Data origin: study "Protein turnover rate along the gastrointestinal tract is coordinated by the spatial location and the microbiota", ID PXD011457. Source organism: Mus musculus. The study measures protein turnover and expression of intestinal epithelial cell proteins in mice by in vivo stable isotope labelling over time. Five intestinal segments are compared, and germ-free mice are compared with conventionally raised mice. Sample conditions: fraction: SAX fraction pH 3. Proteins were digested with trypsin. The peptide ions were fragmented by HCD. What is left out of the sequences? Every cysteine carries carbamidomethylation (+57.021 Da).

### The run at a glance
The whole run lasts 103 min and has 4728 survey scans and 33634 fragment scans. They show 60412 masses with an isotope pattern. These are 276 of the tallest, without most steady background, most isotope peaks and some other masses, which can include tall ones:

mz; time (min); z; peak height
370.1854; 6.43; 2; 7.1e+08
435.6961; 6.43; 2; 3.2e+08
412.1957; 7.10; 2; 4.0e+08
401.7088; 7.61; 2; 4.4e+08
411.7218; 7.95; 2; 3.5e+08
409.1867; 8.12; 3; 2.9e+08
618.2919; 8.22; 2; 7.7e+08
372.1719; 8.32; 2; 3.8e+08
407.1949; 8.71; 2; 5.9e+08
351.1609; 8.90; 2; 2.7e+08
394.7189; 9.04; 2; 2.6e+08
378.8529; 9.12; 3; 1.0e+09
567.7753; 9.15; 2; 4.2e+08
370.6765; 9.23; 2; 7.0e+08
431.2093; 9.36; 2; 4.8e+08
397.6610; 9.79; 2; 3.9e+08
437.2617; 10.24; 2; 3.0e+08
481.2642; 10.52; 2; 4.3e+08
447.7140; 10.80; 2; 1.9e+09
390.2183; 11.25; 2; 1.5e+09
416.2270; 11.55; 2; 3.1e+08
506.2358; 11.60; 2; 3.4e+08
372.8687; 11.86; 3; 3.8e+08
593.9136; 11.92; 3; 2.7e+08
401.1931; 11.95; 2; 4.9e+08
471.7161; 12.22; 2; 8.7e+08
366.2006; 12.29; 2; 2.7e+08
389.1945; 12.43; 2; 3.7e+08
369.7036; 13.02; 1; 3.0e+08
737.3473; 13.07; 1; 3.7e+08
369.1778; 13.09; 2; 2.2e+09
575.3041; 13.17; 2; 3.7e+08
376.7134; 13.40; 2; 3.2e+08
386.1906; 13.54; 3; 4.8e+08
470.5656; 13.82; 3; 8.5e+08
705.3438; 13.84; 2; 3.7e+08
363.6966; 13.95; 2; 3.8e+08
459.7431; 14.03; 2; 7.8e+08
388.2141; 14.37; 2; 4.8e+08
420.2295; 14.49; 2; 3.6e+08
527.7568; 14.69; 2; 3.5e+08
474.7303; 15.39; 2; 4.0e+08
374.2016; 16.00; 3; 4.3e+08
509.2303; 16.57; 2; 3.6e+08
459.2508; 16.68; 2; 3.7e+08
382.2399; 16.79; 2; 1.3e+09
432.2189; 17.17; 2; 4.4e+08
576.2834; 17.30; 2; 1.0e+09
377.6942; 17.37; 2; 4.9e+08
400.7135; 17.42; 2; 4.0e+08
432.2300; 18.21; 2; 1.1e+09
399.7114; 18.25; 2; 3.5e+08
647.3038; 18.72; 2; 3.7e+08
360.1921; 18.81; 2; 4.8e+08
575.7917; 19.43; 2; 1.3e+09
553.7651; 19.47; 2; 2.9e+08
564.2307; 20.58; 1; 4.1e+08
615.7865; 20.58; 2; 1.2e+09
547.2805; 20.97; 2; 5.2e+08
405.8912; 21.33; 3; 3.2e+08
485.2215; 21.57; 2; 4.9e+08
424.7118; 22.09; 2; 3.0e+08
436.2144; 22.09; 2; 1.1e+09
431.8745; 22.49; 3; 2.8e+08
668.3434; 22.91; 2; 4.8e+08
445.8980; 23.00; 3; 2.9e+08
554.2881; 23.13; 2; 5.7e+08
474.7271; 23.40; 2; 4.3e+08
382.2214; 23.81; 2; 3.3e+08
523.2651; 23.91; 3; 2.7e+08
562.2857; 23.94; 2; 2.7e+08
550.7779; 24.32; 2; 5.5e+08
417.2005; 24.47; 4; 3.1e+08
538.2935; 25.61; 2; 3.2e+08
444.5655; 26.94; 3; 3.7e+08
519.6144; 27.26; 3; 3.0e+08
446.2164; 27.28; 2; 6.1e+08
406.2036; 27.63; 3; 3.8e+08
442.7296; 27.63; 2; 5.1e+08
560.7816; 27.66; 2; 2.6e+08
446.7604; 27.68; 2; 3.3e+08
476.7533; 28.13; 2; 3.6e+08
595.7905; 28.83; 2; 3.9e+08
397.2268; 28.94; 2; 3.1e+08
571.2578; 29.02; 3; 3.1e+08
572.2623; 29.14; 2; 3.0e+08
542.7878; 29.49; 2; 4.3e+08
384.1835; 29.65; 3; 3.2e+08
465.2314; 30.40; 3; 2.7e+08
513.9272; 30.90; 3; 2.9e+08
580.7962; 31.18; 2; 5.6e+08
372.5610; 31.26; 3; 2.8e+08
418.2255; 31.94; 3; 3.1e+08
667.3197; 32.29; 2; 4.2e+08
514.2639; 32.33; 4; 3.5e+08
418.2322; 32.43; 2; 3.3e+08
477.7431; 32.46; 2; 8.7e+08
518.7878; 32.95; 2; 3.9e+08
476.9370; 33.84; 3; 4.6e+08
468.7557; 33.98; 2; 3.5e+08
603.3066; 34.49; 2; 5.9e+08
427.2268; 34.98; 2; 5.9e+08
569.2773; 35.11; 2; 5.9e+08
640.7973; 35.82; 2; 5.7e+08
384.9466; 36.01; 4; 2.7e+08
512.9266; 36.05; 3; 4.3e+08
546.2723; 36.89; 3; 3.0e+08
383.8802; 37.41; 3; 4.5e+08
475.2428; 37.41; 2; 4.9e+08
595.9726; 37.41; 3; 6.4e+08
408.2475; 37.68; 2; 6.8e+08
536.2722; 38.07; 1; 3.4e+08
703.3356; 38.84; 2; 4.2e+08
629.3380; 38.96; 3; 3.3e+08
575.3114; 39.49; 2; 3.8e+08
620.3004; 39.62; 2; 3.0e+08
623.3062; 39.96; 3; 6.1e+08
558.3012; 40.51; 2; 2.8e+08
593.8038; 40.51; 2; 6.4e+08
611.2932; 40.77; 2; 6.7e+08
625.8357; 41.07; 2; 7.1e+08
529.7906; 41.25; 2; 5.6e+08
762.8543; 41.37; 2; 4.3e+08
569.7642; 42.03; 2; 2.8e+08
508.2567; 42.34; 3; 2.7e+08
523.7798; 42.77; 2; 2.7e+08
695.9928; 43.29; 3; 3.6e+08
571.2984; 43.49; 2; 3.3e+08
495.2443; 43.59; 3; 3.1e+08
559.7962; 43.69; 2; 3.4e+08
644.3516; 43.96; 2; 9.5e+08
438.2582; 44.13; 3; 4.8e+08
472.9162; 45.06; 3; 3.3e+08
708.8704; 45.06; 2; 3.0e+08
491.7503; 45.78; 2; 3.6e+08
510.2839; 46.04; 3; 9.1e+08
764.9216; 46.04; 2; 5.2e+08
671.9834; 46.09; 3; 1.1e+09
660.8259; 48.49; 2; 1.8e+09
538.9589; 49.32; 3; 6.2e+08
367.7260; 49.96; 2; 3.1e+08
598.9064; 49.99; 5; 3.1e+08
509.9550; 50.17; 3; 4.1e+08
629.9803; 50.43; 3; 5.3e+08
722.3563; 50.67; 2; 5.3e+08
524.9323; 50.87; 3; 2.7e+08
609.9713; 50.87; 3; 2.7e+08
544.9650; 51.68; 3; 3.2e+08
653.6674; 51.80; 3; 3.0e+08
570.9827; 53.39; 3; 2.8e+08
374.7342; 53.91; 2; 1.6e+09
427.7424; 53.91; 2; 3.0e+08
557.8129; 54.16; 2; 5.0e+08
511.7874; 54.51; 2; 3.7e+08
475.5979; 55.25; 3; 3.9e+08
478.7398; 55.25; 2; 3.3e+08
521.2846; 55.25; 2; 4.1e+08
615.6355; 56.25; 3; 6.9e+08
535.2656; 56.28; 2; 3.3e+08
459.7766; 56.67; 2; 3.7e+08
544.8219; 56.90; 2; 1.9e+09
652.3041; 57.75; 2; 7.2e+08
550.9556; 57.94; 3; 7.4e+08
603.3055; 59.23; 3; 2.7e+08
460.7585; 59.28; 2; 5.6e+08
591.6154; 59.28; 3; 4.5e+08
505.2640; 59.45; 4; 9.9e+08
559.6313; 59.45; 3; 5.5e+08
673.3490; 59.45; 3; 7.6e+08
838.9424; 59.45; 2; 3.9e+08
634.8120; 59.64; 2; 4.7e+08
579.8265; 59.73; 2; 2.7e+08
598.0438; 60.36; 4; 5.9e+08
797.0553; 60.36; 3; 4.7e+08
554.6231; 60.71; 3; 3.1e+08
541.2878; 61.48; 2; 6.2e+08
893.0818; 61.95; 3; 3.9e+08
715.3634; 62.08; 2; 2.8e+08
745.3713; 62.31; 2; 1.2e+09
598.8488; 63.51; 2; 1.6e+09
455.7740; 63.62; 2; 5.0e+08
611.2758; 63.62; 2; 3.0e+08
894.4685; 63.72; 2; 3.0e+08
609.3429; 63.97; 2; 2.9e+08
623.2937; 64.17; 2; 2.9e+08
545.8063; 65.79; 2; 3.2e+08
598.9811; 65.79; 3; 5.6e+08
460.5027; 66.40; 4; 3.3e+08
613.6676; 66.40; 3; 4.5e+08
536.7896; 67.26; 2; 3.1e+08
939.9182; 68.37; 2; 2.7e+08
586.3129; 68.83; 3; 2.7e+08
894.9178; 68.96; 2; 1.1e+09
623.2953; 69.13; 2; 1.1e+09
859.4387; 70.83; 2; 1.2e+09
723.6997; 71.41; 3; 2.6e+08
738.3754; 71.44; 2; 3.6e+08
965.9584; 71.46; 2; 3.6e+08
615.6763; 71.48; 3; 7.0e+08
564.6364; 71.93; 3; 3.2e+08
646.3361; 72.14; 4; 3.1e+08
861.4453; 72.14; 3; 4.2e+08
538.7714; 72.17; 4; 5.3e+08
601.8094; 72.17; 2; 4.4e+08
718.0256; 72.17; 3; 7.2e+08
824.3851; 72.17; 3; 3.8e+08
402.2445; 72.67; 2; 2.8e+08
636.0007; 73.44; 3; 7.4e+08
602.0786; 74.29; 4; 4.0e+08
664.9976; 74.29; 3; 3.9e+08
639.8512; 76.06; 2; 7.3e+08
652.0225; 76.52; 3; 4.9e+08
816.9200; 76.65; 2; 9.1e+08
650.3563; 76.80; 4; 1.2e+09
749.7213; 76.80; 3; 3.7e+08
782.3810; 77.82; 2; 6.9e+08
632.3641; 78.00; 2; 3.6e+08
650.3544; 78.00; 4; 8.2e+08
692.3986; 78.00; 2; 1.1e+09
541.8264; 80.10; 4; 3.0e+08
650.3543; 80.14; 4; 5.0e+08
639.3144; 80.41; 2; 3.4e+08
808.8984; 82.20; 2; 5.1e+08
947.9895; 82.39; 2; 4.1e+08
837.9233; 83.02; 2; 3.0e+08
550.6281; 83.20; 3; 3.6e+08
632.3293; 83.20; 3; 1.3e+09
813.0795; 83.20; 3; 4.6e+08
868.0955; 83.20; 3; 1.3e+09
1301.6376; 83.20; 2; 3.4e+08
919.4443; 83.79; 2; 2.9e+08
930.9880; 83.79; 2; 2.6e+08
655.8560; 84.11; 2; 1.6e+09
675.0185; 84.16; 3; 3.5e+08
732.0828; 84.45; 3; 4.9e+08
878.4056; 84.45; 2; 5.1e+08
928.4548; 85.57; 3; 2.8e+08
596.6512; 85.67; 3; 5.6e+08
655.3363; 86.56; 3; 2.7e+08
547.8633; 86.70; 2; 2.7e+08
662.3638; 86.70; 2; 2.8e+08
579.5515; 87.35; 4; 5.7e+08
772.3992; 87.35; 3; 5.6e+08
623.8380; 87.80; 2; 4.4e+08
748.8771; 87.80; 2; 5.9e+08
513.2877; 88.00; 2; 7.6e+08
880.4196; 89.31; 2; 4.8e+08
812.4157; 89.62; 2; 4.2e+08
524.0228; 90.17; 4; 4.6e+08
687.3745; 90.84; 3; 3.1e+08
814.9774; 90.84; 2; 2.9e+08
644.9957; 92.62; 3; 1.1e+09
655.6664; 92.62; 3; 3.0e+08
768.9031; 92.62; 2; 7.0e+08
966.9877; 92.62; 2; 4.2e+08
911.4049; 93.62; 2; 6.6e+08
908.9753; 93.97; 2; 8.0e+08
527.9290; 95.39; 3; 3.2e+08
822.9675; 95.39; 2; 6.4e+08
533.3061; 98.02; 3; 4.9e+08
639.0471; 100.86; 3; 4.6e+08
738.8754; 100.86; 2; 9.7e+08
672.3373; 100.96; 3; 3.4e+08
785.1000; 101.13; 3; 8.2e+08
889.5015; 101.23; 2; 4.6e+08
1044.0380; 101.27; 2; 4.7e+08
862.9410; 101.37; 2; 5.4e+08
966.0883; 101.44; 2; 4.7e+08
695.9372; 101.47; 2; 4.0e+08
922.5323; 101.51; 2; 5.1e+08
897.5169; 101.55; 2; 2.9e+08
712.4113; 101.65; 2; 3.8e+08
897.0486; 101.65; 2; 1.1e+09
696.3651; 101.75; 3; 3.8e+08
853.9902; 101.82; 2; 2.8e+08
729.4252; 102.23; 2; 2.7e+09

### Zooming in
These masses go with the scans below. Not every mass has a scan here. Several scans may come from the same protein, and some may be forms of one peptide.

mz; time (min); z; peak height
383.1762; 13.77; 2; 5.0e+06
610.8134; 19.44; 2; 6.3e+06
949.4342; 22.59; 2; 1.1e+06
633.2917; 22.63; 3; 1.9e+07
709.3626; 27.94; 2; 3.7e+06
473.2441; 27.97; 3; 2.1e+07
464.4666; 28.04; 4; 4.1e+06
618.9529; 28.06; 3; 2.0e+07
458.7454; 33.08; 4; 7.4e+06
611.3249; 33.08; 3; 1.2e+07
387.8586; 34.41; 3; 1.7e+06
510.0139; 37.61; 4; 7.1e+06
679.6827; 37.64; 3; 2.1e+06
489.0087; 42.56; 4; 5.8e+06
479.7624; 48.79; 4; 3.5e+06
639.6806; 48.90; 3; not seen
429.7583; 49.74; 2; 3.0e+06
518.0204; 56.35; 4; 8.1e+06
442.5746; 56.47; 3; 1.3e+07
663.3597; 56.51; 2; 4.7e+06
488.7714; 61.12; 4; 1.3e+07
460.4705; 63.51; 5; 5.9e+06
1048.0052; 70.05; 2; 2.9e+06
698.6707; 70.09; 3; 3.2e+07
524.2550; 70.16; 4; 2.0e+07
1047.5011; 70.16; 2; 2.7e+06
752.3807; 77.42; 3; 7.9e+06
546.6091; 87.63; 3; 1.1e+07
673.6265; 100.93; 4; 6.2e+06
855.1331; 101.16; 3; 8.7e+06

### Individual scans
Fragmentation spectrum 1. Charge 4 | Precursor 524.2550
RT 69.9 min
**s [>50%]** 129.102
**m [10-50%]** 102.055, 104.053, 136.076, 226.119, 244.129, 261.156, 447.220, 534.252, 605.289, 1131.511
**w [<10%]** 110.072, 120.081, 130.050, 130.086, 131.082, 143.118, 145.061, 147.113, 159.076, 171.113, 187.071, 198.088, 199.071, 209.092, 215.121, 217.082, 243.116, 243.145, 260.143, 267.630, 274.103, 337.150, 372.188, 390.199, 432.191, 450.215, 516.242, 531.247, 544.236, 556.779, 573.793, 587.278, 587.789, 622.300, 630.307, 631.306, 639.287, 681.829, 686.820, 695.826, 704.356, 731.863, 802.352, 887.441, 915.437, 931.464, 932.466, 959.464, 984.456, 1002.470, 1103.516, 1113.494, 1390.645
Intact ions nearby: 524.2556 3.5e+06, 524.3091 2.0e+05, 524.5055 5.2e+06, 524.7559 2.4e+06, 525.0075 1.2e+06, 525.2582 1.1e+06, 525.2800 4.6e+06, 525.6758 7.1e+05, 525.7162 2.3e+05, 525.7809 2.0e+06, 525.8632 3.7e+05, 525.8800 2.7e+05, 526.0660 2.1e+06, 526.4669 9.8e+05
Sequences that fit:
- MKGDYFRYLSEVASGENK 99%
Fragment assignments:
m/z 147.113: y1
m/z 261.156: y2
m/z 131.082: y2 2+
m/z 390.199: y3
m/z 447.220: y4
m/z 534.252: y5
m/z 267.630: y5 2+
m/z 605.289: y6
m/z 704.356: y7
m/z 260.143: b2
m/z 432.191: b4
m/z 531.247: b8 2+
m/z 587.789: b9 2+
m/z 631.306: b10 2+
m/z 1390.645: b11
m/z 695.826: b11 2+
m/z 129.102: y1-H2O
m/z 130.086: y1-NH3
m/z 243.145: y2-H2O
m/z 244.129: y2-NH3
m/z 372.188: y3-H2O
m/z 516.242: y5-H2O
m/z 587.278: y6-H2O
m/z 243.116: b2-NH3
m/z 622.300: b10-H2O 2+
m/z 686.820: b11-H2O 2+
m/z 143.118: int. VA-CO
m/z 145.061: int. SG
m/z 159.076: int. AS
m/z 171.113: int. VA
m/z 187.071: int. GE
m/z 199.071: int. SE-H2O
m/z 217.082: int. SE
m/z 274.103: int. SGE
m/z 630.307: int. YFRY
m/z 102.055: immonium E
m/z 104.053: immonium M
m/z 120.081: immonium F
m/z 136.076: immonium Y

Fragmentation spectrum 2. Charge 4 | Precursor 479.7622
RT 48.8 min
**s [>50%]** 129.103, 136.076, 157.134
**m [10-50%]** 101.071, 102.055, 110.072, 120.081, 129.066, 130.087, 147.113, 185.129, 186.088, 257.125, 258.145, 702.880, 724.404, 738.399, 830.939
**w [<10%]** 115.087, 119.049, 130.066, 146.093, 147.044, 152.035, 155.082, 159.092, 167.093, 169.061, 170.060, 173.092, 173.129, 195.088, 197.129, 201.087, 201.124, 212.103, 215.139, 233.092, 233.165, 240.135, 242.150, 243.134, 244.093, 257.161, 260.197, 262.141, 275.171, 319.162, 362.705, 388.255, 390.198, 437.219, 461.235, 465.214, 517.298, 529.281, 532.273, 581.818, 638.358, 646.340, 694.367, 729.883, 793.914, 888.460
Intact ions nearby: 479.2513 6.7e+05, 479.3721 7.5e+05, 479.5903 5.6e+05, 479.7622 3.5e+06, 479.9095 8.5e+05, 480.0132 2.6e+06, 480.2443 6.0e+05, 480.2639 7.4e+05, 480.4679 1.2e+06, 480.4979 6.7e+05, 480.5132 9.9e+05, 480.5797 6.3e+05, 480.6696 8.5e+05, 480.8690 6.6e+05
Sequences that fit:
- ALAGQAELTRKMEELQK 99%
Fragment assignments:
m/z 147.113: y1
m/z 275.171: y2
m/z 388.255: y3
m/z 517.298: y4
m/z 646.340: y5
m/z 581.818: y9 2+
m/z 638.358: y10 2+
m/z 702.880: y11 2+
m/z 738.399: y12 2+
m/z 830.939: y14 2+
m/z 185.129: b2
m/z 129.103: y1-H2O
m/z 130.087: y1-NH3
m/z 257.161: y2-H2O
m/z 258.145: y2-NH3
m/z 694.367: y11-NH3 2+
m/z 729.883: y12-NH3 2+
m/z 793.914: y13-NH3 2+
m/z 157.134: a2
m/z 242.150: int. LAG
m/z 257.125: int. AGQ
m/z 101.071: immonium Q
m/z 102.055: immonium E

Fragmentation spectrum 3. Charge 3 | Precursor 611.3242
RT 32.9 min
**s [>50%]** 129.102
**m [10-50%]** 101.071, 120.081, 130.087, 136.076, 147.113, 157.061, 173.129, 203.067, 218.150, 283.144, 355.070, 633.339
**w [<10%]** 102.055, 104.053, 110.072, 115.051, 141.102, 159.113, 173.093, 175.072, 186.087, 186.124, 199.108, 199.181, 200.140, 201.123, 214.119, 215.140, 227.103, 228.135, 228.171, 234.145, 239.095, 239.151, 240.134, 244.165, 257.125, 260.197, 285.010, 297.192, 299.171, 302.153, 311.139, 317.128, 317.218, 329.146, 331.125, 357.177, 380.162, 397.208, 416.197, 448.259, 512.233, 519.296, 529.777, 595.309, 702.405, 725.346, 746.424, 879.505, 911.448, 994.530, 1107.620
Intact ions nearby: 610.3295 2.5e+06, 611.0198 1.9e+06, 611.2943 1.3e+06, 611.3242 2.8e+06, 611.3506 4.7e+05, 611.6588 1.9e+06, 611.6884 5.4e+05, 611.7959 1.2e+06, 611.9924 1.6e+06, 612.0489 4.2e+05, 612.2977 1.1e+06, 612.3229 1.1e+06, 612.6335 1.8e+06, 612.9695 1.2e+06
Sequences that fit:
- SDQQKKEELLNAMVAK 99%
Fragment assignments:
m/z 147.113: y1
m/z 218.150: y2
m/z 317.218: y3
m/z 159.113: y3 2+
m/z 448.259: y4
m/z 519.296: y5
m/z 633.339: y6
m/z 746.424: y7
m/z 203.067: b2
m/z 331.125: b3
m/z 129.102: y1-H2O
m/z 130.087: y1-NH3
m/z 200.140: y2-H2O
m/z 201.123: y2-NH3
m/z 175.072: a2
m/z 299.171: int. LNA
m/z 302.153: int. AMV
m/z 317.128: int. NAM
m/z 416.197: int. NAMV
m/z 101.071: immonium Q
m/z 102.055: immonium E
m/z 104.053: immonium M

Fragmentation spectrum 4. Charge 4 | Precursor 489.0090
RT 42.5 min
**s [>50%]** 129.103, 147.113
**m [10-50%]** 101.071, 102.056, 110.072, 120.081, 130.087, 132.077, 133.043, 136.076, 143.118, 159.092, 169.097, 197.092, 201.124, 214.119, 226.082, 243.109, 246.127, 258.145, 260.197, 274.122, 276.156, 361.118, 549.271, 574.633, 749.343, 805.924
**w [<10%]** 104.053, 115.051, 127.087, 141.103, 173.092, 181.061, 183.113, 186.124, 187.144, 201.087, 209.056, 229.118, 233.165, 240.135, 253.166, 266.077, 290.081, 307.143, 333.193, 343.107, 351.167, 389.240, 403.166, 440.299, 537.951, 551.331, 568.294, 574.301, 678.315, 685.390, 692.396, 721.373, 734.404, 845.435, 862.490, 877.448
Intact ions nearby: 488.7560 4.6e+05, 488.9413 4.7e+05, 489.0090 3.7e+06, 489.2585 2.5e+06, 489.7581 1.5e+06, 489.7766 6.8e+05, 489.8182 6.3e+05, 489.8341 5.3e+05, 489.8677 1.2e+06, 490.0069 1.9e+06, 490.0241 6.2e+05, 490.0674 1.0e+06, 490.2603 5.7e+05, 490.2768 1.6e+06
Sequences that fit:
- VNQGLIRMYKAECLEK picked at isotope +1 99%
Fragment assignments:
m/z 147.113: y1
m/z 276.156: y2
m/z 389.240: y3
m/z 549.271: y4
m/z 678.315: y5
m/z 877.448: y7
m/z 805.924: y13 2+
m/z 214.119: b2
m/z 129.103: y1-H2O
m/z 130.087: y1-NH3
m/z 258.145: y2-H2O
m/z 197.092: b2-NH3
m/z 186.124: a2
m/z 343.107: int. AEC-H2O
m/z 361.118: int. AEC
m/z 403.166: int. ECL
m/z 440.299: int. GLIR
m/z 101.071: immonium Q
m/z 102.056: immonium E
m/z 104.053: immonium M
m/z 133.043: immonium C(cam)
m/z 136.076: immonium Y

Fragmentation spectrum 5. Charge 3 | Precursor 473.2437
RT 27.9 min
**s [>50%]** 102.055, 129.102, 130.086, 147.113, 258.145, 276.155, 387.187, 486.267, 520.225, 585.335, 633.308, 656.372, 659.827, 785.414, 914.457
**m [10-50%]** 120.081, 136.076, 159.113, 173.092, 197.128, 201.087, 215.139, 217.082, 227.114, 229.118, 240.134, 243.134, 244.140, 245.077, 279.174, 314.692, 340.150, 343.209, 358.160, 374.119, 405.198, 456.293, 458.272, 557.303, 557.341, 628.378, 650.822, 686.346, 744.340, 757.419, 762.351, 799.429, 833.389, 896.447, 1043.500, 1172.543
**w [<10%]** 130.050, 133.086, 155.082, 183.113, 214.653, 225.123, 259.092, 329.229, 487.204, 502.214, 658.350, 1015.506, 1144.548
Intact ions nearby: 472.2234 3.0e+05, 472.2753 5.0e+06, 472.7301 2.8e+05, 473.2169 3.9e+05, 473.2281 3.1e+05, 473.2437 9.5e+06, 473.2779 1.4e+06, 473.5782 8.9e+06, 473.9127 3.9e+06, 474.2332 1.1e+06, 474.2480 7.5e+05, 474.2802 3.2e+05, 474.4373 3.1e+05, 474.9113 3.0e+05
Sequences that fit:
- VSRLEAELDEEK 99%
Fragment assignments:
m/z 147.113: y1
m/z 276.155: y2
m/z 405.198: y3
m/z 520.225: y4
m/z 633.308: y5
m/z 762.351: y6
m/z 833.389: y7
m/z 659.827: y11 2+
m/z 343.209: b3
m/z 456.293: b4
m/z 585.335: b5
m/z 656.372: b6
m/z 785.414: b7
m/z 129.102: y1-H2O
m/z 130.086: y1-NH3
m/z 258.145: y2-H2O
m/z 387.187: y3-H2O
m/z 502.214: y4-H2O
m/z 744.340: y6-H2O
m/z 650.822: y11-H2O 2+
m/z 159.113: a2
m/z 557.341: a5
m/z 628.378: a6
m/z 757.419: a7
m/z 173.092: int. EA-CO
m/z 201.087: int. EA
m/z 215.139: int. LE-CO
m/z 217.082: int. DE-CO
m/z 225.123: int. LE-H2O
m/z 229.118: int. LD
m/z 243.134: int. LE
m/z 244.140: int. SR
m/z 245.077: int. DE
m/z 259.092: int. EE
m/z 340.150: int. ELD-H2O
m/z 358.160: int. ELD
m/z 374.119: int. DEE
m/z 486.267: int. SRLE
m/z 487.204: int. ELDE
m/z 102.055: immonium E

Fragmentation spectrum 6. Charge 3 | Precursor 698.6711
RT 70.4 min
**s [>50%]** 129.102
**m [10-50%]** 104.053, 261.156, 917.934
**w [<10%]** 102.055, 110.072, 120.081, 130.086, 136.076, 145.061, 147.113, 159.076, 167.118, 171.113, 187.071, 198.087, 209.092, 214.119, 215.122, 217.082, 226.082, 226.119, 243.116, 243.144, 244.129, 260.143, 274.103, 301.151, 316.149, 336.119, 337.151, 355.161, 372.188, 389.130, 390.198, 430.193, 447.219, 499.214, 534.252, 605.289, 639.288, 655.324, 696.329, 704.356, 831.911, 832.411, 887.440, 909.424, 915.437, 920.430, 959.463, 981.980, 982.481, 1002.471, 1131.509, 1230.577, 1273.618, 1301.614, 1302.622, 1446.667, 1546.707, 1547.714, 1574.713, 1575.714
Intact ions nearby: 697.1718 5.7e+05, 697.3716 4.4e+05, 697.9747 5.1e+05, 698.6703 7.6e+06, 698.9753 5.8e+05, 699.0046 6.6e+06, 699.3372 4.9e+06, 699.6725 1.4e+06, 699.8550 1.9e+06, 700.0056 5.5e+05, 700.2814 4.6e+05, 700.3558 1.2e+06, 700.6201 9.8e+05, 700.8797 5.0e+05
The same neutral mass as scan 1, at another charge and at about the same time. Recurring here: that scan's b2, y1, y2, y3, y4, y5, y6 and y7.
Sequences that fit:
- MKGDYFRYLSEVASGENK 99%
Fragment assignments:
m/z 147.113: y1
m/z 261.156: y2
m/z 390.198: y3
m/z 447.219: y4
m/z 534.252: y5
m/z 605.289: y6
m/z 704.356: y7
m/z 920.430: y9
m/z 831.911: y14 2+
m/z 917.934: y16 2+
m/z 981.980: y17 2+
m/z 260.143: b2
m/z 129.102: y1-H2O
m/z 130.086: y1-NH3
m/z 243.144: y2-H2O
m/z 244.129: y2-NH3
m/z 372.188: y3-H2O
m/z 430.193: y4-NH3
m/z 909.424: y16-NH3 2+
m/z 243.116: b2-NH3
m/z 274.103: int. SGE
m/z 301.151: int. KGD
m/z 316.149: int. SEV
m/z 336.119: int. GDY
m/z 102.055: immonium E
m/z 104.053: immonium M
m/z 120.081: immonium F
m/z 136.076: immonium Y
m/z 832.411: y14 2+ iso1

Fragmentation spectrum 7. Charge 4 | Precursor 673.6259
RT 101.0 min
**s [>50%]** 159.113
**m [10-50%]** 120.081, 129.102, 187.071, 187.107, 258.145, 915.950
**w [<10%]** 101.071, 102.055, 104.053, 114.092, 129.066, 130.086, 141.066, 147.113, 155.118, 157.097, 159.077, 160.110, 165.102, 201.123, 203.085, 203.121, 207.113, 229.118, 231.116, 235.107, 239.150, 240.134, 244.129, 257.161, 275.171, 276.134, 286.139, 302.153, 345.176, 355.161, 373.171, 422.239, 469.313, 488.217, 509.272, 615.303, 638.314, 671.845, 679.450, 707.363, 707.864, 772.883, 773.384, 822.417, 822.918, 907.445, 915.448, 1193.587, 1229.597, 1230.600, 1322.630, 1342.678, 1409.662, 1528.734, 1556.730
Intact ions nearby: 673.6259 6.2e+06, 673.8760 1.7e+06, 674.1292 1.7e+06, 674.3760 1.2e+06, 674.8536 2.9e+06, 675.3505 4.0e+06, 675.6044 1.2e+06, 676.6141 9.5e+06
Sequences that fit:
- KAVLGPLVGAVDQGTSSTRFLVFNSK 60%
Fragment assignments:
m/z 147.113: y1
m/z 469.313: b5
m/z 679.450: b7
m/z 129.102: y1-H2O
m/z 130.086: y1-NH3
m/z 275.171: b6-NH3 2+
m/z 101.071: immonium Q
m/z 120.081: immonium F
Further peaks fit a co-eluting peptide: SVGEVMAIGRTFEESFQK [z=3] - b2 187.107, b3 244.129, b4 373.171, y3 422.239, y4 509.272, y5 638.314

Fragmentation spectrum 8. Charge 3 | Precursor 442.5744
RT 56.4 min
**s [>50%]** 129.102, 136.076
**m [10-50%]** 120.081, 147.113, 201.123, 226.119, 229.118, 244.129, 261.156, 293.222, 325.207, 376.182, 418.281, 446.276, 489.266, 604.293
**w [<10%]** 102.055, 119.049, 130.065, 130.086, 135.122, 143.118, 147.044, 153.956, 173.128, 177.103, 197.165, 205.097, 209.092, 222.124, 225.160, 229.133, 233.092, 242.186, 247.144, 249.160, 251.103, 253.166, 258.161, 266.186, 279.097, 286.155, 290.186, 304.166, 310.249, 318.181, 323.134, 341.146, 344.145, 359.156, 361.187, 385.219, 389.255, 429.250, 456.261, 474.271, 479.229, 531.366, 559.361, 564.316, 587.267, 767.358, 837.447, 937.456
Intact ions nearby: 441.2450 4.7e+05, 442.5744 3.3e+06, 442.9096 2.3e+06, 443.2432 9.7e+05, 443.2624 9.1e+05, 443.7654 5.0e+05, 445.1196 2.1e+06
Sequences that fit:
- LKFGIYDIDNK 99%
Fragment assignments:
m/z 147.113: y1
m/z 261.156: y2
m/z 376.182: y3
m/z 489.266: y4
m/z 604.293: y5
m/z 767.358: y6
m/z 937.456: y8
m/z 242.186: b2
m/z 389.255: b3
m/z 446.276: b4
m/z 559.361: b5
m/z 837.447: b7
m/z 129.102: y1-H2O
m/z 130.086: y1-NH3
m/z 244.129: y2-NH3
m/z 359.156: y3-NH3
m/z 587.267: y5-NH3
m/z 225.160: b2-NH3
m/z 429.250: b4-NH3
m/z 418.281: a4
m/z 531.366: a5
m/z 177.103: int. FG-CO
m/z 201.123: int. DI-CO
m/z 205.097: int. FG
m/z 229.118: int. DI
m/z 251.103: int. YD-CO
m/z 279.097: int. YD
m/z 318.181: int. FGI
m/z 344.145: int. DID
m/z 120.081: immonium F
m/z 136.076: immonium Y

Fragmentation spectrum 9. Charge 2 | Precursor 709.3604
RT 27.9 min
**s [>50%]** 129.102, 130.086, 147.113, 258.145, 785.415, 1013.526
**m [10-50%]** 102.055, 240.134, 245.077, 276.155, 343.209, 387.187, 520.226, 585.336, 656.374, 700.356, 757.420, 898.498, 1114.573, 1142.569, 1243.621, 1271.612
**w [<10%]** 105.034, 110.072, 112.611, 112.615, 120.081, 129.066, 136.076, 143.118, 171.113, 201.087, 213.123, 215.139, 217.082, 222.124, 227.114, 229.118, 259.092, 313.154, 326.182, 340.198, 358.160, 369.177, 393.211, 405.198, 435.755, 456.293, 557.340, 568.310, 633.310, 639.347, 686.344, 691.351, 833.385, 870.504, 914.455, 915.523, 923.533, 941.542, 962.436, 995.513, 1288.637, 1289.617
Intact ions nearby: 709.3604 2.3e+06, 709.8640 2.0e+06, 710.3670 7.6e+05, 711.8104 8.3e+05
The same neutral mass as scan 5, in a different charge state and at about the same time. Shared peaks include that scan's b6, b7, y1, y2, y3, y4, y5 and y7.
Sequences that fit:
- VSRLEAELDEEK 99%
Fragment assignments:
m/z 147.113: y1
m/z 276.155: y2
m/z 405.198: y3
m/z 520.226: y4
m/z 633.310: y5
m/z 833.385: y7
m/z 962.436: y8
m/z 343.209: b3
m/z 456.293: b4
m/z 585.336: b5
m/z 656.374: b6
m/z 785.415: b7
m/z 393.211: b7 2+
m/z 898.498: b8
m/z 1013.526: b9
m/z 1142.569: b10
m/z 1271.612: b11
m/z 129.102: y1-H2O
m/z 130.086: y1-NH3
m/z 258.145: y2-H2O
m/z 387.187: y3-H2O
m/z 326.182: b3-NH3
m/z 568.310: b5-NH3
m/z 639.347: b6-NH3
m/z 995.513: b9-H2O
m/z 557.340: a5
m/z 757.420: a7
m/z 870.504: a8
m/z 1114.573: a10
m/z 1243.621: a11
m/z 700.356: prec-H2O 2+
m/z 201.087: int. EA
m/z 217.082: int. DE-CO
m/z 229.118: int. LD
m/z 245.077: int. DE
m/z 259.092: int. EE
m/z 358.160: int. ELD
m/z 102.055: immonium E

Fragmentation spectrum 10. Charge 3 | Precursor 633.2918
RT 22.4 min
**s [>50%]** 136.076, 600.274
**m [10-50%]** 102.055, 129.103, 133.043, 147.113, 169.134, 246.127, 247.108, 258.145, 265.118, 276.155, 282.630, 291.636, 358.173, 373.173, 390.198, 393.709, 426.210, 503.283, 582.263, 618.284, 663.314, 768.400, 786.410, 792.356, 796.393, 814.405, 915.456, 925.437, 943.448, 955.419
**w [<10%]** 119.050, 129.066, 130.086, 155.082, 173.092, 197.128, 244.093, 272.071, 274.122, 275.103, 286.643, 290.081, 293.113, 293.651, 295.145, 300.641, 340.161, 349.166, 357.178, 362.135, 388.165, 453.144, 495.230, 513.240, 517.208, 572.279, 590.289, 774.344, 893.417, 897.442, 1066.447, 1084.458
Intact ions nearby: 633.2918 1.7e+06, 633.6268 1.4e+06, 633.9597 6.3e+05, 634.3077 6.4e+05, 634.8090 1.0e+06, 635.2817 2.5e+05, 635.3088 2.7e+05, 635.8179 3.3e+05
Sequences that fit:
- EASRSSPVEYECINEK 99%
Fragment assignments:
m/z 147.113: y1
m/z 276.155: y2
m/z 390.198: y3
m/z 503.283: y4
m/z 663.314: y5
m/z 792.356: y6
m/z 955.419: y7
m/z 1084.458: y8
m/z 618.284: b6
m/z 358.173: b7 2+
m/z 814.405: b8
m/z 943.448: b9
m/z 129.103: y1-H2O
m/z 130.086: y1-NH3
m/z 258.145: y2-H2O
m/z 373.173: y3-NH3
m/z 774.344: y6-H2O
m/z 388.165: y6-NH3 2+
m/z 1066.447: y8-H2O
m/z 426.210: b4-H2O
m/z 513.240: b5-H2O
m/z 600.274: b6-H2O
m/z 300.641: b6-H2O 2+
m/z 349.166: b7-H2O 2+
m/z 796.393: b8-H2O
m/z 925.437: b9-H2O
m/z 102.055: a1
m/z 173.092: a2
m/z 590.289: a6
m/z 786.410: a8
m/z 915.456: a9
m/z 169.134: int. PV-CO
m/z 197.128: int. PV
m/z 244.093: int. NE
m/z 246.127: int. CI-CO
m/z 265.118: int. EY-CO
m/z 272.071: int. EC-H2O
m/z 274.122: int. CI
m/z 275.103: int. EY-H2O
m/z 290.081: int. EC
m/z 293.113: int. EY
m/z 357.178: int. INE
m/z 453.144: int. YEC
m/z 517.208: int. ECIN
m/z 133.043: immonium C(cam)
m/z 136.076: immonium Y

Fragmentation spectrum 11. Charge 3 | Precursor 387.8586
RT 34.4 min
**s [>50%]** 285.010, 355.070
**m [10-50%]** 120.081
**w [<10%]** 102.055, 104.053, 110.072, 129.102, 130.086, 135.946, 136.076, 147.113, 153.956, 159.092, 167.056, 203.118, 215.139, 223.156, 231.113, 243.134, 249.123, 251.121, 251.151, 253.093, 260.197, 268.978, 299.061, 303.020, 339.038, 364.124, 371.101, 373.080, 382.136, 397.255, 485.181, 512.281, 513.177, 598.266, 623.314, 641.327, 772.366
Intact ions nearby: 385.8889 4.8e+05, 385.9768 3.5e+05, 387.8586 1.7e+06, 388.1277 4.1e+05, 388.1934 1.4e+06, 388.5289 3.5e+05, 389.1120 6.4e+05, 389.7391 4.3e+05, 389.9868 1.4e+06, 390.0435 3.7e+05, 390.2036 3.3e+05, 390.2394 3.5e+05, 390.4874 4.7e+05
Sequences that fit:
- IEFMEDHIK 99%
Fragment assignments:
m/z 147.113: y1
m/z 260.197: y2
m/z 397.255: y3
m/z 512.281: y4
m/z 641.327: y5
m/z 772.366: y6
m/z 243.134: b2
m/z 129.102: y1-H2O
m/z 130.086: y1-NH3
m/z 623.314: y5-H2O
m/z 215.139: a2
m/z 102.055: immonium E
m/z 104.053: immonium M
m/z 110.072: immonium H
m/z 120.081: immonium F

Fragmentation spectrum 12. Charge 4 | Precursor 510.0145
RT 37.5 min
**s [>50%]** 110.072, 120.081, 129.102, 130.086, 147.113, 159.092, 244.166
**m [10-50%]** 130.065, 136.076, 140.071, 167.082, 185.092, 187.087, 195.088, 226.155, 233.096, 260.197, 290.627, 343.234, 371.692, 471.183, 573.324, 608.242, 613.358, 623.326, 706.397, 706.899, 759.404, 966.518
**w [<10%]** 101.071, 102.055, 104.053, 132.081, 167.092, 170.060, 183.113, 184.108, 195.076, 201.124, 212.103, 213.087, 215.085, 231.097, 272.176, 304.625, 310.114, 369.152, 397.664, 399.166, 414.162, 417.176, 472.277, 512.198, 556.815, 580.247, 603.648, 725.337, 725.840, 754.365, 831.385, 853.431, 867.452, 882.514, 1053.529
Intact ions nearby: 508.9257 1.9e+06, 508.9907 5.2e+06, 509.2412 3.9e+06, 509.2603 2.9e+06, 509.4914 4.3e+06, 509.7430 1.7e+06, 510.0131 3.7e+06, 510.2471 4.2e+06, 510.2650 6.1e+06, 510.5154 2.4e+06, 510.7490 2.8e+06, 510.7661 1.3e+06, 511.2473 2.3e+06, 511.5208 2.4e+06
Sequences that fit:
- QTSDGHWLMVHRTEVIK 90%
Fragment assignments:
m/z 147.113: y1
m/z 260.197: y2
m/z 882.514: y7
m/z 556.815: y9 2+
m/z 613.358: y10 2+
m/z 706.397: y11 2+
m/z 129.102: y1-H2O
m/z 130.086: y1-NH3
m/z 212.103: b2-H2O
m/z 213.087: b2-NH3
m/z 414.162: b4-H2O
m/z 471.183: b5-H2O
m/z 608.242: b6-H2O
m/z 304.625: b6-H2O 2+
m/z 397.664: b7-H2O 2+
m/z 831.385: b14-NH3 2+
m/z 101.071: a1
m/z 310.114: int. DGH
m/z 102.055: immonium E
m/z 104.053: immonium M
m/z 110.072: immonium H
m/z 159.092: immonium W
m/z 706.899: y11 2+ iso1
Further peaks fit a co-eluting peptide: EMWTEVPK [z=2] - y2 244.166, y3 343.234, y4 472.277, y5 573.324, y6 759.404

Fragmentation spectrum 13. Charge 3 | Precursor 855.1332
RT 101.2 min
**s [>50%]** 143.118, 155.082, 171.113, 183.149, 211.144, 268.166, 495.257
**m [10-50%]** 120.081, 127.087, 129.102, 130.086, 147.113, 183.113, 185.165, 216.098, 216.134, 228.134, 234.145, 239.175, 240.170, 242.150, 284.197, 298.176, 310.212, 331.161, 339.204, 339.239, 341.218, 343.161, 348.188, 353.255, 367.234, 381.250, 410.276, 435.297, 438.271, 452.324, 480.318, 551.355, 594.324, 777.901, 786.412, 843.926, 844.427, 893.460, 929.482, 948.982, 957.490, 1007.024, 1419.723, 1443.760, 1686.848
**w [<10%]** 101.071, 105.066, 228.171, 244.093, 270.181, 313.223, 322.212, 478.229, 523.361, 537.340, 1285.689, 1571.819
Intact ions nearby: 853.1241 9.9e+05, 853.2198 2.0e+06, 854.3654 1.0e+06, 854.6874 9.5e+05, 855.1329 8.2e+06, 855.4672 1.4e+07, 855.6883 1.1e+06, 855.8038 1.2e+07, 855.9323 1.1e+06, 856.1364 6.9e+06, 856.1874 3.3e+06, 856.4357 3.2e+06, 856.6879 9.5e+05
Sequences that fit:
- AVLGPLVGAVDQGTSSTRFLVFNSK 99%
Fragment assignments:
m/z 147.113: y1
m/z 234.145: y2
m/z 348.188: y3
m/z 495.257: y4
m/z 594.324: y5
m/z 1285.689: y11
m/z 1443.760: y13
m/z 1571.819: y14
m/z 786.412: y14 2+
m/z 1686.848: y15
m/z 843.926: y15 2+
m/z 893.460: y16 2+
m/z 957.490: y18 2+
m/z 1007.024: y19 2+
m/z 171.113: b2
m/z 284.197: b3
m/z 341.218: b4
m/z 438.271: b5
m/z 551.355: b6
m/z 129.102: y1-H2O
m/z 130.086: y1-NH3
m/z 216.134: y2-H2O
m/z 331.161: y3-NH3
m/z 478.229: y4-NH3
m/z 777.901: y14-NH3 2+
m/z 948.982: y18-NH3 2+
m/z 143.118: a2
m/z 313.223: a4
m/z 410.276: a5
m/z 523.361: a6
m/z 127.087: int. GP-CO
m/z 155.082: int. GP
m/z 183.149: int. PL-CO
m/z 211.144: int. PL
m/z 216.098: int. DQ-CO
m/z 228.134: int. VGA
m/z 244.093: int. DQ
m/z 268.166: int. LGP
m/z 270.181: int. VLG
m/z 310.212: int. PLV
m/z 343.161: int. VDQ
m/z 367.234: int. VLGP
m/z 381.250: int. LGPL
m/z 537.340: int. PLVGAV
m/z 101.071: immonium Q
m/z 120.081: immonium F
m/z 844.427: y15 2+ iso1

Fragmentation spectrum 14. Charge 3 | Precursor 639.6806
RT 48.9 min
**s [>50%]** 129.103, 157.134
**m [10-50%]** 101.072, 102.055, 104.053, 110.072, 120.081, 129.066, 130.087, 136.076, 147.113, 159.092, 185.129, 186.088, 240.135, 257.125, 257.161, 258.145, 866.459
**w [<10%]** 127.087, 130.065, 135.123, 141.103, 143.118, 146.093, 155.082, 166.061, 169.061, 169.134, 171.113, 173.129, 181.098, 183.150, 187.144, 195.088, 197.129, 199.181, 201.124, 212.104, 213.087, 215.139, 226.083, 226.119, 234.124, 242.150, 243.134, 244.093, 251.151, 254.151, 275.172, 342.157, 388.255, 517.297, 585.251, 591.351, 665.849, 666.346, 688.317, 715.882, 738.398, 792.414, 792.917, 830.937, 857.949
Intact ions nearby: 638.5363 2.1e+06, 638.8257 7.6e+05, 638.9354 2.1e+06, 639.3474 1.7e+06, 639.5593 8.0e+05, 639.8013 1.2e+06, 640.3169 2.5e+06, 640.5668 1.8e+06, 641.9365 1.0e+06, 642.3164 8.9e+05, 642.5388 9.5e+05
Sequences that fit:
- ALAGQAELTRKMEELQK picked at isotope +1 90%
Fragment assignments:
m/z 147.113: y1
m/z 275.172: y2
m/z 388.255: y3
m/z 517.297: y4
m/z 738.398: y12 2+
m/z 830.937: y14 2+
m/z 866.459: y15 2+
m/z 185.129: b2
m/z 129.103: y1-H2O
m/z 130.087: y1-NH3
m/z 257.161: y2-H2O
m/z 258.145: y2-NH3
m/z 857.949: y15-NH3 2+
m/z 157.134: a2
m/z 242.150: int. LAG
m/z 257.125: int. AGQ
m/z 101.072: immonium Q
m/z 102.055: immonium E
m/z 104.053: immonium M

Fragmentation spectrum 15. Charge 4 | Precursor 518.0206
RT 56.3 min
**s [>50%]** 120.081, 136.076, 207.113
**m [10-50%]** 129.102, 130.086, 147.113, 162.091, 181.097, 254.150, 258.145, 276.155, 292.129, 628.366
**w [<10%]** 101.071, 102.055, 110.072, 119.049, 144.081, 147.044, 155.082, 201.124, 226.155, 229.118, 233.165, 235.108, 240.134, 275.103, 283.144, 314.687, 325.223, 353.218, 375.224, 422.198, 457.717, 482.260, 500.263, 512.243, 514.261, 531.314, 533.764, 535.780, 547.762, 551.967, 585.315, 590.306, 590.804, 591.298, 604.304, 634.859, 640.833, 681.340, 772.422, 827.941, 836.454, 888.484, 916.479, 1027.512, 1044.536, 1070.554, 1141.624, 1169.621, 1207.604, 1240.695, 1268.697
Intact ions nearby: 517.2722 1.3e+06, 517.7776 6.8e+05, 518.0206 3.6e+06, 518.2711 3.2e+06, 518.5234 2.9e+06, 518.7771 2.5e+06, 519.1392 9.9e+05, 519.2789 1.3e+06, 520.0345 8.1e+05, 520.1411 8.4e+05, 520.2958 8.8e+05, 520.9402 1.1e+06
Sequences that fit:
- SFYQFQHYRAIPGVVEK 99%
Fragment assignments:
m/z 147.113: y1
m/z 276.155: y2
m/z 375.224: y3
m/z 531.314: y5
m/z 628.366: y6
m/z 314.687: y6 2+
m/z 634.859: y11 2+
m/z 772.422: y13 2+
m/z 836.454: y14 2+
m/z 235.108: b2
m/z 129.102: y1-H2O
m/z 130.086: y1-NH3
m/z 258.145: y2-H2O
m/z 827.941: y14-NH3 2+
m/z 207.113: a2
m/z 155.082: int. PG
m/z 201.124: int. VE-CO
m/z 229.118: int. VE
m/z 254.150: int. PGV
m/z 292.129: int. YQ
m/z 353.218: int. PGVV
m/z 482.260: int. PGVVE
m/z 101.071: immonium Q
m/z 102.055: immonium E
m/z 110.072: immonium H
m/z 120.081: immonium F
m/z 136.076: immonium Y

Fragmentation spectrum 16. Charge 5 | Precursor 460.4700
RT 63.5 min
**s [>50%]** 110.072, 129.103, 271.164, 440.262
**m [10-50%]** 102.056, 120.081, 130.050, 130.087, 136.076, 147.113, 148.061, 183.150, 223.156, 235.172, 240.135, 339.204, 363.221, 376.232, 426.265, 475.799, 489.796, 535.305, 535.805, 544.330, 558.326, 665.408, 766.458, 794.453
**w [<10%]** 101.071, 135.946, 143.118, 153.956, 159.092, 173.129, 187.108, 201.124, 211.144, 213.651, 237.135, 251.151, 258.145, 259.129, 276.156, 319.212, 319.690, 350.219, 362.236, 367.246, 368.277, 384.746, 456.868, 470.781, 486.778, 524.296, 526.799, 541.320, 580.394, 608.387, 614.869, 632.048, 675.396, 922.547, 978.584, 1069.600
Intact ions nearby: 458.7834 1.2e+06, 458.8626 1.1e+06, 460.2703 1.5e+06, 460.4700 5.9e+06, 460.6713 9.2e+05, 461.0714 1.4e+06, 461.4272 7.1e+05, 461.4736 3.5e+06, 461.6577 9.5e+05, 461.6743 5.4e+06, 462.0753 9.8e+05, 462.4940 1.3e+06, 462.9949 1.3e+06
Sequences that fit:
- LRKLELSDNIISGGLEVLAEK picked at isotope +1 40%
Fragment assignments:
m/z 147.113: y1
m/z 276.156: y2
m/z 558.326: y11 2+
m/z 614.869: y12 2+
m/z 1069.600: b9
m/z 535.305: b9 2+
m/z 129.103: y1-H2O
m/z 130.087: y1-NH3
m/z 258.145: y2-H2O
m/z 259.129: y2-NH3
m/z 456.868: prec-NH3 5+
m/z 102.056: immonium E
m/z 535.805: b9 2+ iso1

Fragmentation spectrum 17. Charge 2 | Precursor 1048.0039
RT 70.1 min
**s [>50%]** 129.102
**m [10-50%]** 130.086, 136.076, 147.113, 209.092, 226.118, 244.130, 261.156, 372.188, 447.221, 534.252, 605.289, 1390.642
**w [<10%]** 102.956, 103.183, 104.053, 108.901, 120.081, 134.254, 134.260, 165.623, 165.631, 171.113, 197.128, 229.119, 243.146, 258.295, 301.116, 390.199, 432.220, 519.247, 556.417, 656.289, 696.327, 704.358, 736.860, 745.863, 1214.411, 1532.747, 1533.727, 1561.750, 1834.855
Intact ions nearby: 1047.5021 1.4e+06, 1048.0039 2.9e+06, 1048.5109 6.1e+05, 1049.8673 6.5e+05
Sequences that fit:
- MKGDYFRYLSEVASGENK picked at isotope +1 90%
Fragment assignments:
m/z 147.113: y1
m/z 261.156: y2
m/z 390.199: y3
m/z 447.221: y4
m/z 534.252: y5
m/z 605.289: y6
m/z 704.358: y7
m/z 1834.855: y16
m/z 1390.642: b11
m/z 129.102: y1-H2O
m/z 130.086: y1-NH3
m/z 243.146: y2-H2O
m/z 244.130: y2-NH3
m/z 372.188: y3-H2O
m/z 171.113: int. VA
m/z 229.119: int. EV
m/z 301.116: int. GEN
m/z 104.053: immonium M
m/z 120.081: immonium F
m/z 136.076: immonium Y

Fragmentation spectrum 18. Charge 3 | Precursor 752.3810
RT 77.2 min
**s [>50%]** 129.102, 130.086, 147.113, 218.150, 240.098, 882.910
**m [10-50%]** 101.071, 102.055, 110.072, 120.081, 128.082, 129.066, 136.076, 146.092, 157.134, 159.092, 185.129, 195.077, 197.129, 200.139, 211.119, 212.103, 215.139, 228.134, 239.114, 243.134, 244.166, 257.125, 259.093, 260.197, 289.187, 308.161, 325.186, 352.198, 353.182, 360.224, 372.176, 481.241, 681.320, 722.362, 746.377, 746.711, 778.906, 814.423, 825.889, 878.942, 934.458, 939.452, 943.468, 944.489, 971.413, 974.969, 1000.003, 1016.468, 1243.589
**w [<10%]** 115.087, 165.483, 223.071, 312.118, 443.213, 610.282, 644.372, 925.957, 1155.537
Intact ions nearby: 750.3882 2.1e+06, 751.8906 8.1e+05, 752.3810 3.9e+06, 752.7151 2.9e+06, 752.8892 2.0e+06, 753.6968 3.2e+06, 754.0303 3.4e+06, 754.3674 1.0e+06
Sequences that fit:
- QQLEEALNAAREEEGNLAAAK 99%
Fragment assignments:
m/z 147.113: y1
m/z 218.150: y2
m/z 289.187: y3
m/z 360.224: y4
m/z 644.372: y7
m/z 722.362: y14 2+
m/z 778.906: y15 2+
m/z 814.423: y16 2+
m/z 878.942: y17 2+
m/z 943.468: y18 2+
m/z 1000.003: y19 2+
m/z 257.125: b2
m/z 129.102: y1-H2O
m/z 130.086: y1-NH3
m/z 200.139: y2-H2O
m/z 934.458: y18-H2O 2+
m/z 239.114: b2-H2O
m/z 240.098: b2-NH3
m/z 352.198: b3-H2O
m/z 353.182: b3-NH3
m/z 481.241: b4-H2O
m/z 610.282: b5-H2O
m/z 681.320: b6-H2O
m/z 825.889: b15-H2O 2+
m/z 882.910: b16-H2O 2+
m/z 939.452: b17-H2O 2+
m/z 974.969: b18-H2O 2+
m/z 101.071: a1
m/z 746.377: prec-H2O 3+
m/z 746.711: prec-NH3 3+
m/z 157.134: int. AL-CO
m/z 185.129: int. AL
m/z 215.139: int. LE-CO
m/z 228.134: int. LN
m/z 243.134: int. LE
m/z 259.093: int. EE
m/z 372.176: int. LEE
m/z 443.213: int. LEEA
m/z 102.055: immonium E

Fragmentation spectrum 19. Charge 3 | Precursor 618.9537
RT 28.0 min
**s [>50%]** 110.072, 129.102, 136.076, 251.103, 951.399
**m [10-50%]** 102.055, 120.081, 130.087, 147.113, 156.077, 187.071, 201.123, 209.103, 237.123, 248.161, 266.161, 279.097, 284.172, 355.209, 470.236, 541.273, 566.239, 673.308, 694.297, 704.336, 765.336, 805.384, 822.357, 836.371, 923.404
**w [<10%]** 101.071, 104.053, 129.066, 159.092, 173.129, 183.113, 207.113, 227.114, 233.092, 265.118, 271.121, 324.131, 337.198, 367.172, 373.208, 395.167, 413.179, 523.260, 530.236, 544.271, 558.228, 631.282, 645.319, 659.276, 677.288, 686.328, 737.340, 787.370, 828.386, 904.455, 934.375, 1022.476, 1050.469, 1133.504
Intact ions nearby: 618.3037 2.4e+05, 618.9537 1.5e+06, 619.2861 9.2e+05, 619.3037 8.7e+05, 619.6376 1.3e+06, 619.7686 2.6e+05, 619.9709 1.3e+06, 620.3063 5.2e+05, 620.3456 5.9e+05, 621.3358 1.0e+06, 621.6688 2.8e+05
Sequences that fit:
- DYMRQAGEVTYADAHK 98%
Fragment assignments:
m/z 147.113: y1
m/z 284.172: y2
m/z 355.209: y3
m/z 470.236: y4
m/z 541.273: y5
m/z 704.336: y6
m/z 805.384: y7
m/z 904.455: y8
m/z 279.097: b2
m/z 566.239: b4
m/z 694.297: b5
m/z 765.336: b6
m/z 822.357: b7
m/z 951.399: b8
m/z 1050.469: b9
m/z 129.102: y1-H2O
m/z 130.087: y1-NH3
m/z 266.161: y2-H2O
m/z 337.198: y3-H2O
m/z 523.260: y5-H2O
m/z 686.328: y6-H2O
m/z 787.370: y7-H2O
m/z 934.375: b8-NH3
m/z 1133.504: b10-H2O
m/z 251.103: a2
m/z 737.340: a6
m/z 923.404: a8
m/z 1022.476: a9
m/z 129.066: int. AG
m/z 173.129: int. VT-CO
m/z 183.113: int. VT-H2O
m/z 187.071: int. GE
m/z 201.123: int. VT
m/z 209.103: int. AH
m/z 237.123: int. TY-CO
m/z 265.118: int. TY
m/z 324.131: int. DAH
m/z 395.167: int. ADAH
m/z 101.071: immonium Q
m/z 102.055: immonium E
m/z 104.053: immonium M
m/z 110.072: immonium H
m/z 136.076: immonium Y

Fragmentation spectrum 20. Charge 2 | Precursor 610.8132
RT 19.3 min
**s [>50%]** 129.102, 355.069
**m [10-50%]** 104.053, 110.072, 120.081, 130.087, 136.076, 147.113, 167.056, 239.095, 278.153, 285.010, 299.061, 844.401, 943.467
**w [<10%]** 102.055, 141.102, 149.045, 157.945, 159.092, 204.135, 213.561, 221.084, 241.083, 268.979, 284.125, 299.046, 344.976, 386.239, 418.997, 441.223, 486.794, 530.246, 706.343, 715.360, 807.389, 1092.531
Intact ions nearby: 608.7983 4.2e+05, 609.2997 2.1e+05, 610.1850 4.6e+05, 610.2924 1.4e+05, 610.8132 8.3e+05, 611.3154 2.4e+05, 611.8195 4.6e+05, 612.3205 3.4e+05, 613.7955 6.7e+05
Sequences that fit:
- KGDLTAEEVMK 99%
Fragment assignments:
m/z 147.113: y1
m/z 278.153: y2
m/z 706.343: y6
m/z 807.389: y7
m/z 1092.531: y10
m/z 715.360: b7
m/z 844.401: b8
m/z 943.467: b9
m/z 129.102: y1-H2O
m/z 130.087: y1-NH3
m/z 284.125: b3-NH3
m/z 102.055: immonium E
m/z 104.053: immonium M

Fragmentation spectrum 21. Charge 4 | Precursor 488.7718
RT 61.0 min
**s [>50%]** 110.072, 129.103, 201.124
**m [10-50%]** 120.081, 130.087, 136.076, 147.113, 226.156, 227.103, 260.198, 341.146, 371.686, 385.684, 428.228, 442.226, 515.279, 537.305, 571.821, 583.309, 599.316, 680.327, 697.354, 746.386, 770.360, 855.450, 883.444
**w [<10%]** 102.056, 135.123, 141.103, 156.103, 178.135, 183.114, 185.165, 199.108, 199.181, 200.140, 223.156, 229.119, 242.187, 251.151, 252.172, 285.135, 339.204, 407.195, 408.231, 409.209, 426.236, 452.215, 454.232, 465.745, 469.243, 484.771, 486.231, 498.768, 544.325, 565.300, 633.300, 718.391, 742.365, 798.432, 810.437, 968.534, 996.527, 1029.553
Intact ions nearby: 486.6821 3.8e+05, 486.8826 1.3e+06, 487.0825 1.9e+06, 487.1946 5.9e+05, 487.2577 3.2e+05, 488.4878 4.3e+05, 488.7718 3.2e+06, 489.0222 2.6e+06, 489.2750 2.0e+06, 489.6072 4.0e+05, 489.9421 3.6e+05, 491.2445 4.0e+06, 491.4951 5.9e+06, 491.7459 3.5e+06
Sequences that fit:
- DLKPENILVDRDFHIK 99%
Fragment assignments:
m/z 147.113: y1
m/z 260.198: y2
m/z 544.325: y4
m/z 408.231: y6 2+
m/z 465.745: y7 2+
m/z 1029.553: y8
m/z 515.279: y8 2+
m/z 571.821: y9 2+
m/z 798.432: y13 2+
m/z 229.119: b2
m/z 583.309: b5
m/z 697.354: b6
m/z 810.437: b7
m/z 129.103: y1-H2O
m/z 130.087: y1-NH3
m/z 242.187: y2-H2O
m/z 339.204: b3-H2O
m/z 565.300: b5-H2O
m/z 680.327: b6-NH3
m/z 201.124: a2
m/z 199.108: int. PE-CO
m/z 223.156: int. HI-CO
m/z 226.156: int. KP
m/z 227.103: int. PE
m/z 251.151: int. HI
m/z 285.135: int. FH
m/z 341.146: int. PEN
m/z 454.232: int. PENI
m/z 469.243: int. KPEN
m/z 486.231: int. VDRD
m/z 102.056: immonium E
m/z 110.072: immonium H
m/z 120.081: immonium F

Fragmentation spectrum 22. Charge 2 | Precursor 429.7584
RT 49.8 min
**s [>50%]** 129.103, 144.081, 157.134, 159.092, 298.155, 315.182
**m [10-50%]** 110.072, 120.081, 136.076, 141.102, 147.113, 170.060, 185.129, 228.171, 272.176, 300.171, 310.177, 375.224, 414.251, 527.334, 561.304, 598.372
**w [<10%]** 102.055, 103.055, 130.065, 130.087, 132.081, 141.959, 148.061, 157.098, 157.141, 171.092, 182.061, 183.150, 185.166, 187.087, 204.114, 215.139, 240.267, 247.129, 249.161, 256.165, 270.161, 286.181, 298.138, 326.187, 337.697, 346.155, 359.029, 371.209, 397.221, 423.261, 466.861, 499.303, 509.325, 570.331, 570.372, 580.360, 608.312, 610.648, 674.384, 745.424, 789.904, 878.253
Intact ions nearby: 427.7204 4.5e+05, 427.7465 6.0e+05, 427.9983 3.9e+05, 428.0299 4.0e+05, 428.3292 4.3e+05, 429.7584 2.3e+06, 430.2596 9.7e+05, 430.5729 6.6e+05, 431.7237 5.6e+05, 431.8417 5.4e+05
Sequences that fit:
- IAIWKVE 50%
- LALWKVE 50%
Leucine and isoleucine cannot be told apart here.
Fragment assignments for the first candidate:
m/z 148.061: y1
m/z 247.129: y2
m/z 375.224: y3
m/z 561.304: y4
m/z 674.384: y5
m/z 337.697: y5 2+
m/z 745.424: y6
m/z 185.129: b2
m/z 157.134: a2
m/z 371.209: int. AIW
m/z 414.251: int. WKV
m/z 499.303: int. AIWK
m/z 527.334: int. IWKV
m/z 102.055: immonium E
m/z 159.092: immonium W

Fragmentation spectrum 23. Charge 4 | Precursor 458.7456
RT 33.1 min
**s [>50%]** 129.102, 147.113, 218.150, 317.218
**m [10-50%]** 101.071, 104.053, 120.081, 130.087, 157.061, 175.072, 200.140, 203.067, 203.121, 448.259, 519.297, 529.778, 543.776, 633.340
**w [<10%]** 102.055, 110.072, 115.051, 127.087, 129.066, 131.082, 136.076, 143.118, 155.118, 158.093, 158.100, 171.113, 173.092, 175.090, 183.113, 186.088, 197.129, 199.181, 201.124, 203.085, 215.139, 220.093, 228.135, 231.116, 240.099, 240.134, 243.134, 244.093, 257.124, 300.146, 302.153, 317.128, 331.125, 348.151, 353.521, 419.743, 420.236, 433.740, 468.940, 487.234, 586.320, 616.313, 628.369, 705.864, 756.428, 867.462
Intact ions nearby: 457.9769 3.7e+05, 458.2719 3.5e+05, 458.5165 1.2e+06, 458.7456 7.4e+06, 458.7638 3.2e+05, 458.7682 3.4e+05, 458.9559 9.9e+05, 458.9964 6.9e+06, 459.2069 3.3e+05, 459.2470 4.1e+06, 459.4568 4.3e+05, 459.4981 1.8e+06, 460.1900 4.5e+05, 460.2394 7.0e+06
The same neutral mass as scan 3, in a different charge state and at about the same time. The peaks in common include scan 3's b2, b3, y1, y2, y3, y4, y5 and y6.
Sequences that fit:
- SDQQKKEELLNAMVAK 99%
Fragment assignments:
m/z 147.113: y1
m/z 218.150: y2
m/z 317.218: y3
m/z 448.259: y4
m/z 519.297: y5
m/z 633.340: y6
m/z 203.067: b2
m/z 331.125: b3
m/z 487.234: b8 2+
m/z 543.776: b9 2+
m/z 129.102: y1-H2O
m/z 130.087: y1-NH3
m/z 200.140: y2-H2O
m/z 201.124: y2-NH3
m/z 616.313: y6-NH3
m/z 175.072: a2
m/z 143.118: int. VA-CO
m/z 158.093: int. NA-CO
m/z 171.113: int. VA
m/z 175.090: int. AM-CO
m/z 186.088: int. NA
m/z 203.085: int. AM
m/z 203.121: int. MV-CO
m/z 215.139: int. EL-CO
m/z 228.135: int. LN
m/z 231.116: int. MV
m/z 243.134: int. EL
m/z 244.093: int. DQ
m/z 257.124: int. QQ
m/z 302.153: int. AMV
m/z 317.128: int. NAM
m/z 101.071: immonium Q
m/z 102.055: immonium E
m/z 104.053: immonium M

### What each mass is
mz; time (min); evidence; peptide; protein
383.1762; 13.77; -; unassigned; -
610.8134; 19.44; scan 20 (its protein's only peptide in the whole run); KGDLTAEEVMK; Uncharacterized protein KIAA1143 homolog (Q8K039) (rests on one peptide)
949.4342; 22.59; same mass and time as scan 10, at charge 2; EASRSSPVEYECINEK; Cpne3
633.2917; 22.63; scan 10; EASRSSPVEYECINEK; Cpne3
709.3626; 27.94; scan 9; VSRLEAELDEEK; Cgn
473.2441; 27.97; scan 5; VSRLEAELDEEK; Cgn
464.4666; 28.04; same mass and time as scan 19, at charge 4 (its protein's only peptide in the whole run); DYMRQAGEVTYADAHK; Srsf4 (rests on one peptide)
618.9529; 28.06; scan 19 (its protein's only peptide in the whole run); DYMRQAGEVTYADAHK; Srsf4 (rests on one peptide)
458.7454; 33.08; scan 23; SDQQKKEELLNAMVAK; Coro7
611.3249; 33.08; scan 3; SDQQKKEELLNAMVAK; Coro7
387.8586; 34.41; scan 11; IEFMEDHIK; Ccdc186
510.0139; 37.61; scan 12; QTSDGHWLMVHRTEVIK; Cpne3
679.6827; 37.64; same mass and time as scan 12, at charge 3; QTSDGHWLMVHRTEVIK; Cpne3
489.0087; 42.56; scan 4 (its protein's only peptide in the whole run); VNQGLIRMYKAECLEK picked at isotope +1; Ptpa (rests on one peptide)
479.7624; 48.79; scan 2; ALAGQAELTRKMEELQK; Cgn
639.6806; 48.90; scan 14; ALAGQAELTRKMEELQK picked at isotope +1; Cgn
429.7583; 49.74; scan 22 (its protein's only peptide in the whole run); IAIWKVE (I or L uncertain); Dennd3 (or a close relative) (rests on one peptide)
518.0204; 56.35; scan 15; SFYQFQHYRAIPGVVEK; Mtrex
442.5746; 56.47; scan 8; LKFGIYDIDNK; Cpne3
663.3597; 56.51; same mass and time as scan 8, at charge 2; LKFGIYDIDNK; Cpne3
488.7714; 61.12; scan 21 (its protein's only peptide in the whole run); DLKPENILVDRDFHIK; Ripk1 (rests on one peptide)
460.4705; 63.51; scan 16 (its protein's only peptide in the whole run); LRKLELSDNIISGGLEVLAEK picked at isotope +1 (only a guess); Anp32e, if the peptide is right (rests on one peptide)
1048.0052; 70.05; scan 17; MKGDYFRYLSEVASGENK picked at isotope +1; Ywhab
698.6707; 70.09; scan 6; MKGDYFRYLSEVASGENK; Ywhab
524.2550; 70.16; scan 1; MKGDYFRYLSEVASGENK; Ywhab
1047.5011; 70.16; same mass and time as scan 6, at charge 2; MKGDYFRYLSEVASGENK; Ywhab
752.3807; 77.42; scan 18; QQLEEALNAAREEEGNLAAAK; a variant or close relative of Cgn
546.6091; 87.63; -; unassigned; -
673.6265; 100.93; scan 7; KAVLGPLVGAVDQGTSSTRFLVFNSK (uncertain); Gk, if the peptide is right
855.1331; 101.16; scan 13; AVLGPLVGAVDQGTSSTRFLVFNSK; Gk

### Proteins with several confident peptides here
- Scans 2, 5, 9, 14 and 18: 3 peptides of Cingulin (Cgn, P59242) or of its close relatives.
- Scans 8, 10 and 12: 3 peptides of Copine-3 (Cpne3, Q8BT60). These scans cover residues 75-85, 168-184 and 238-253 of its 533 residues.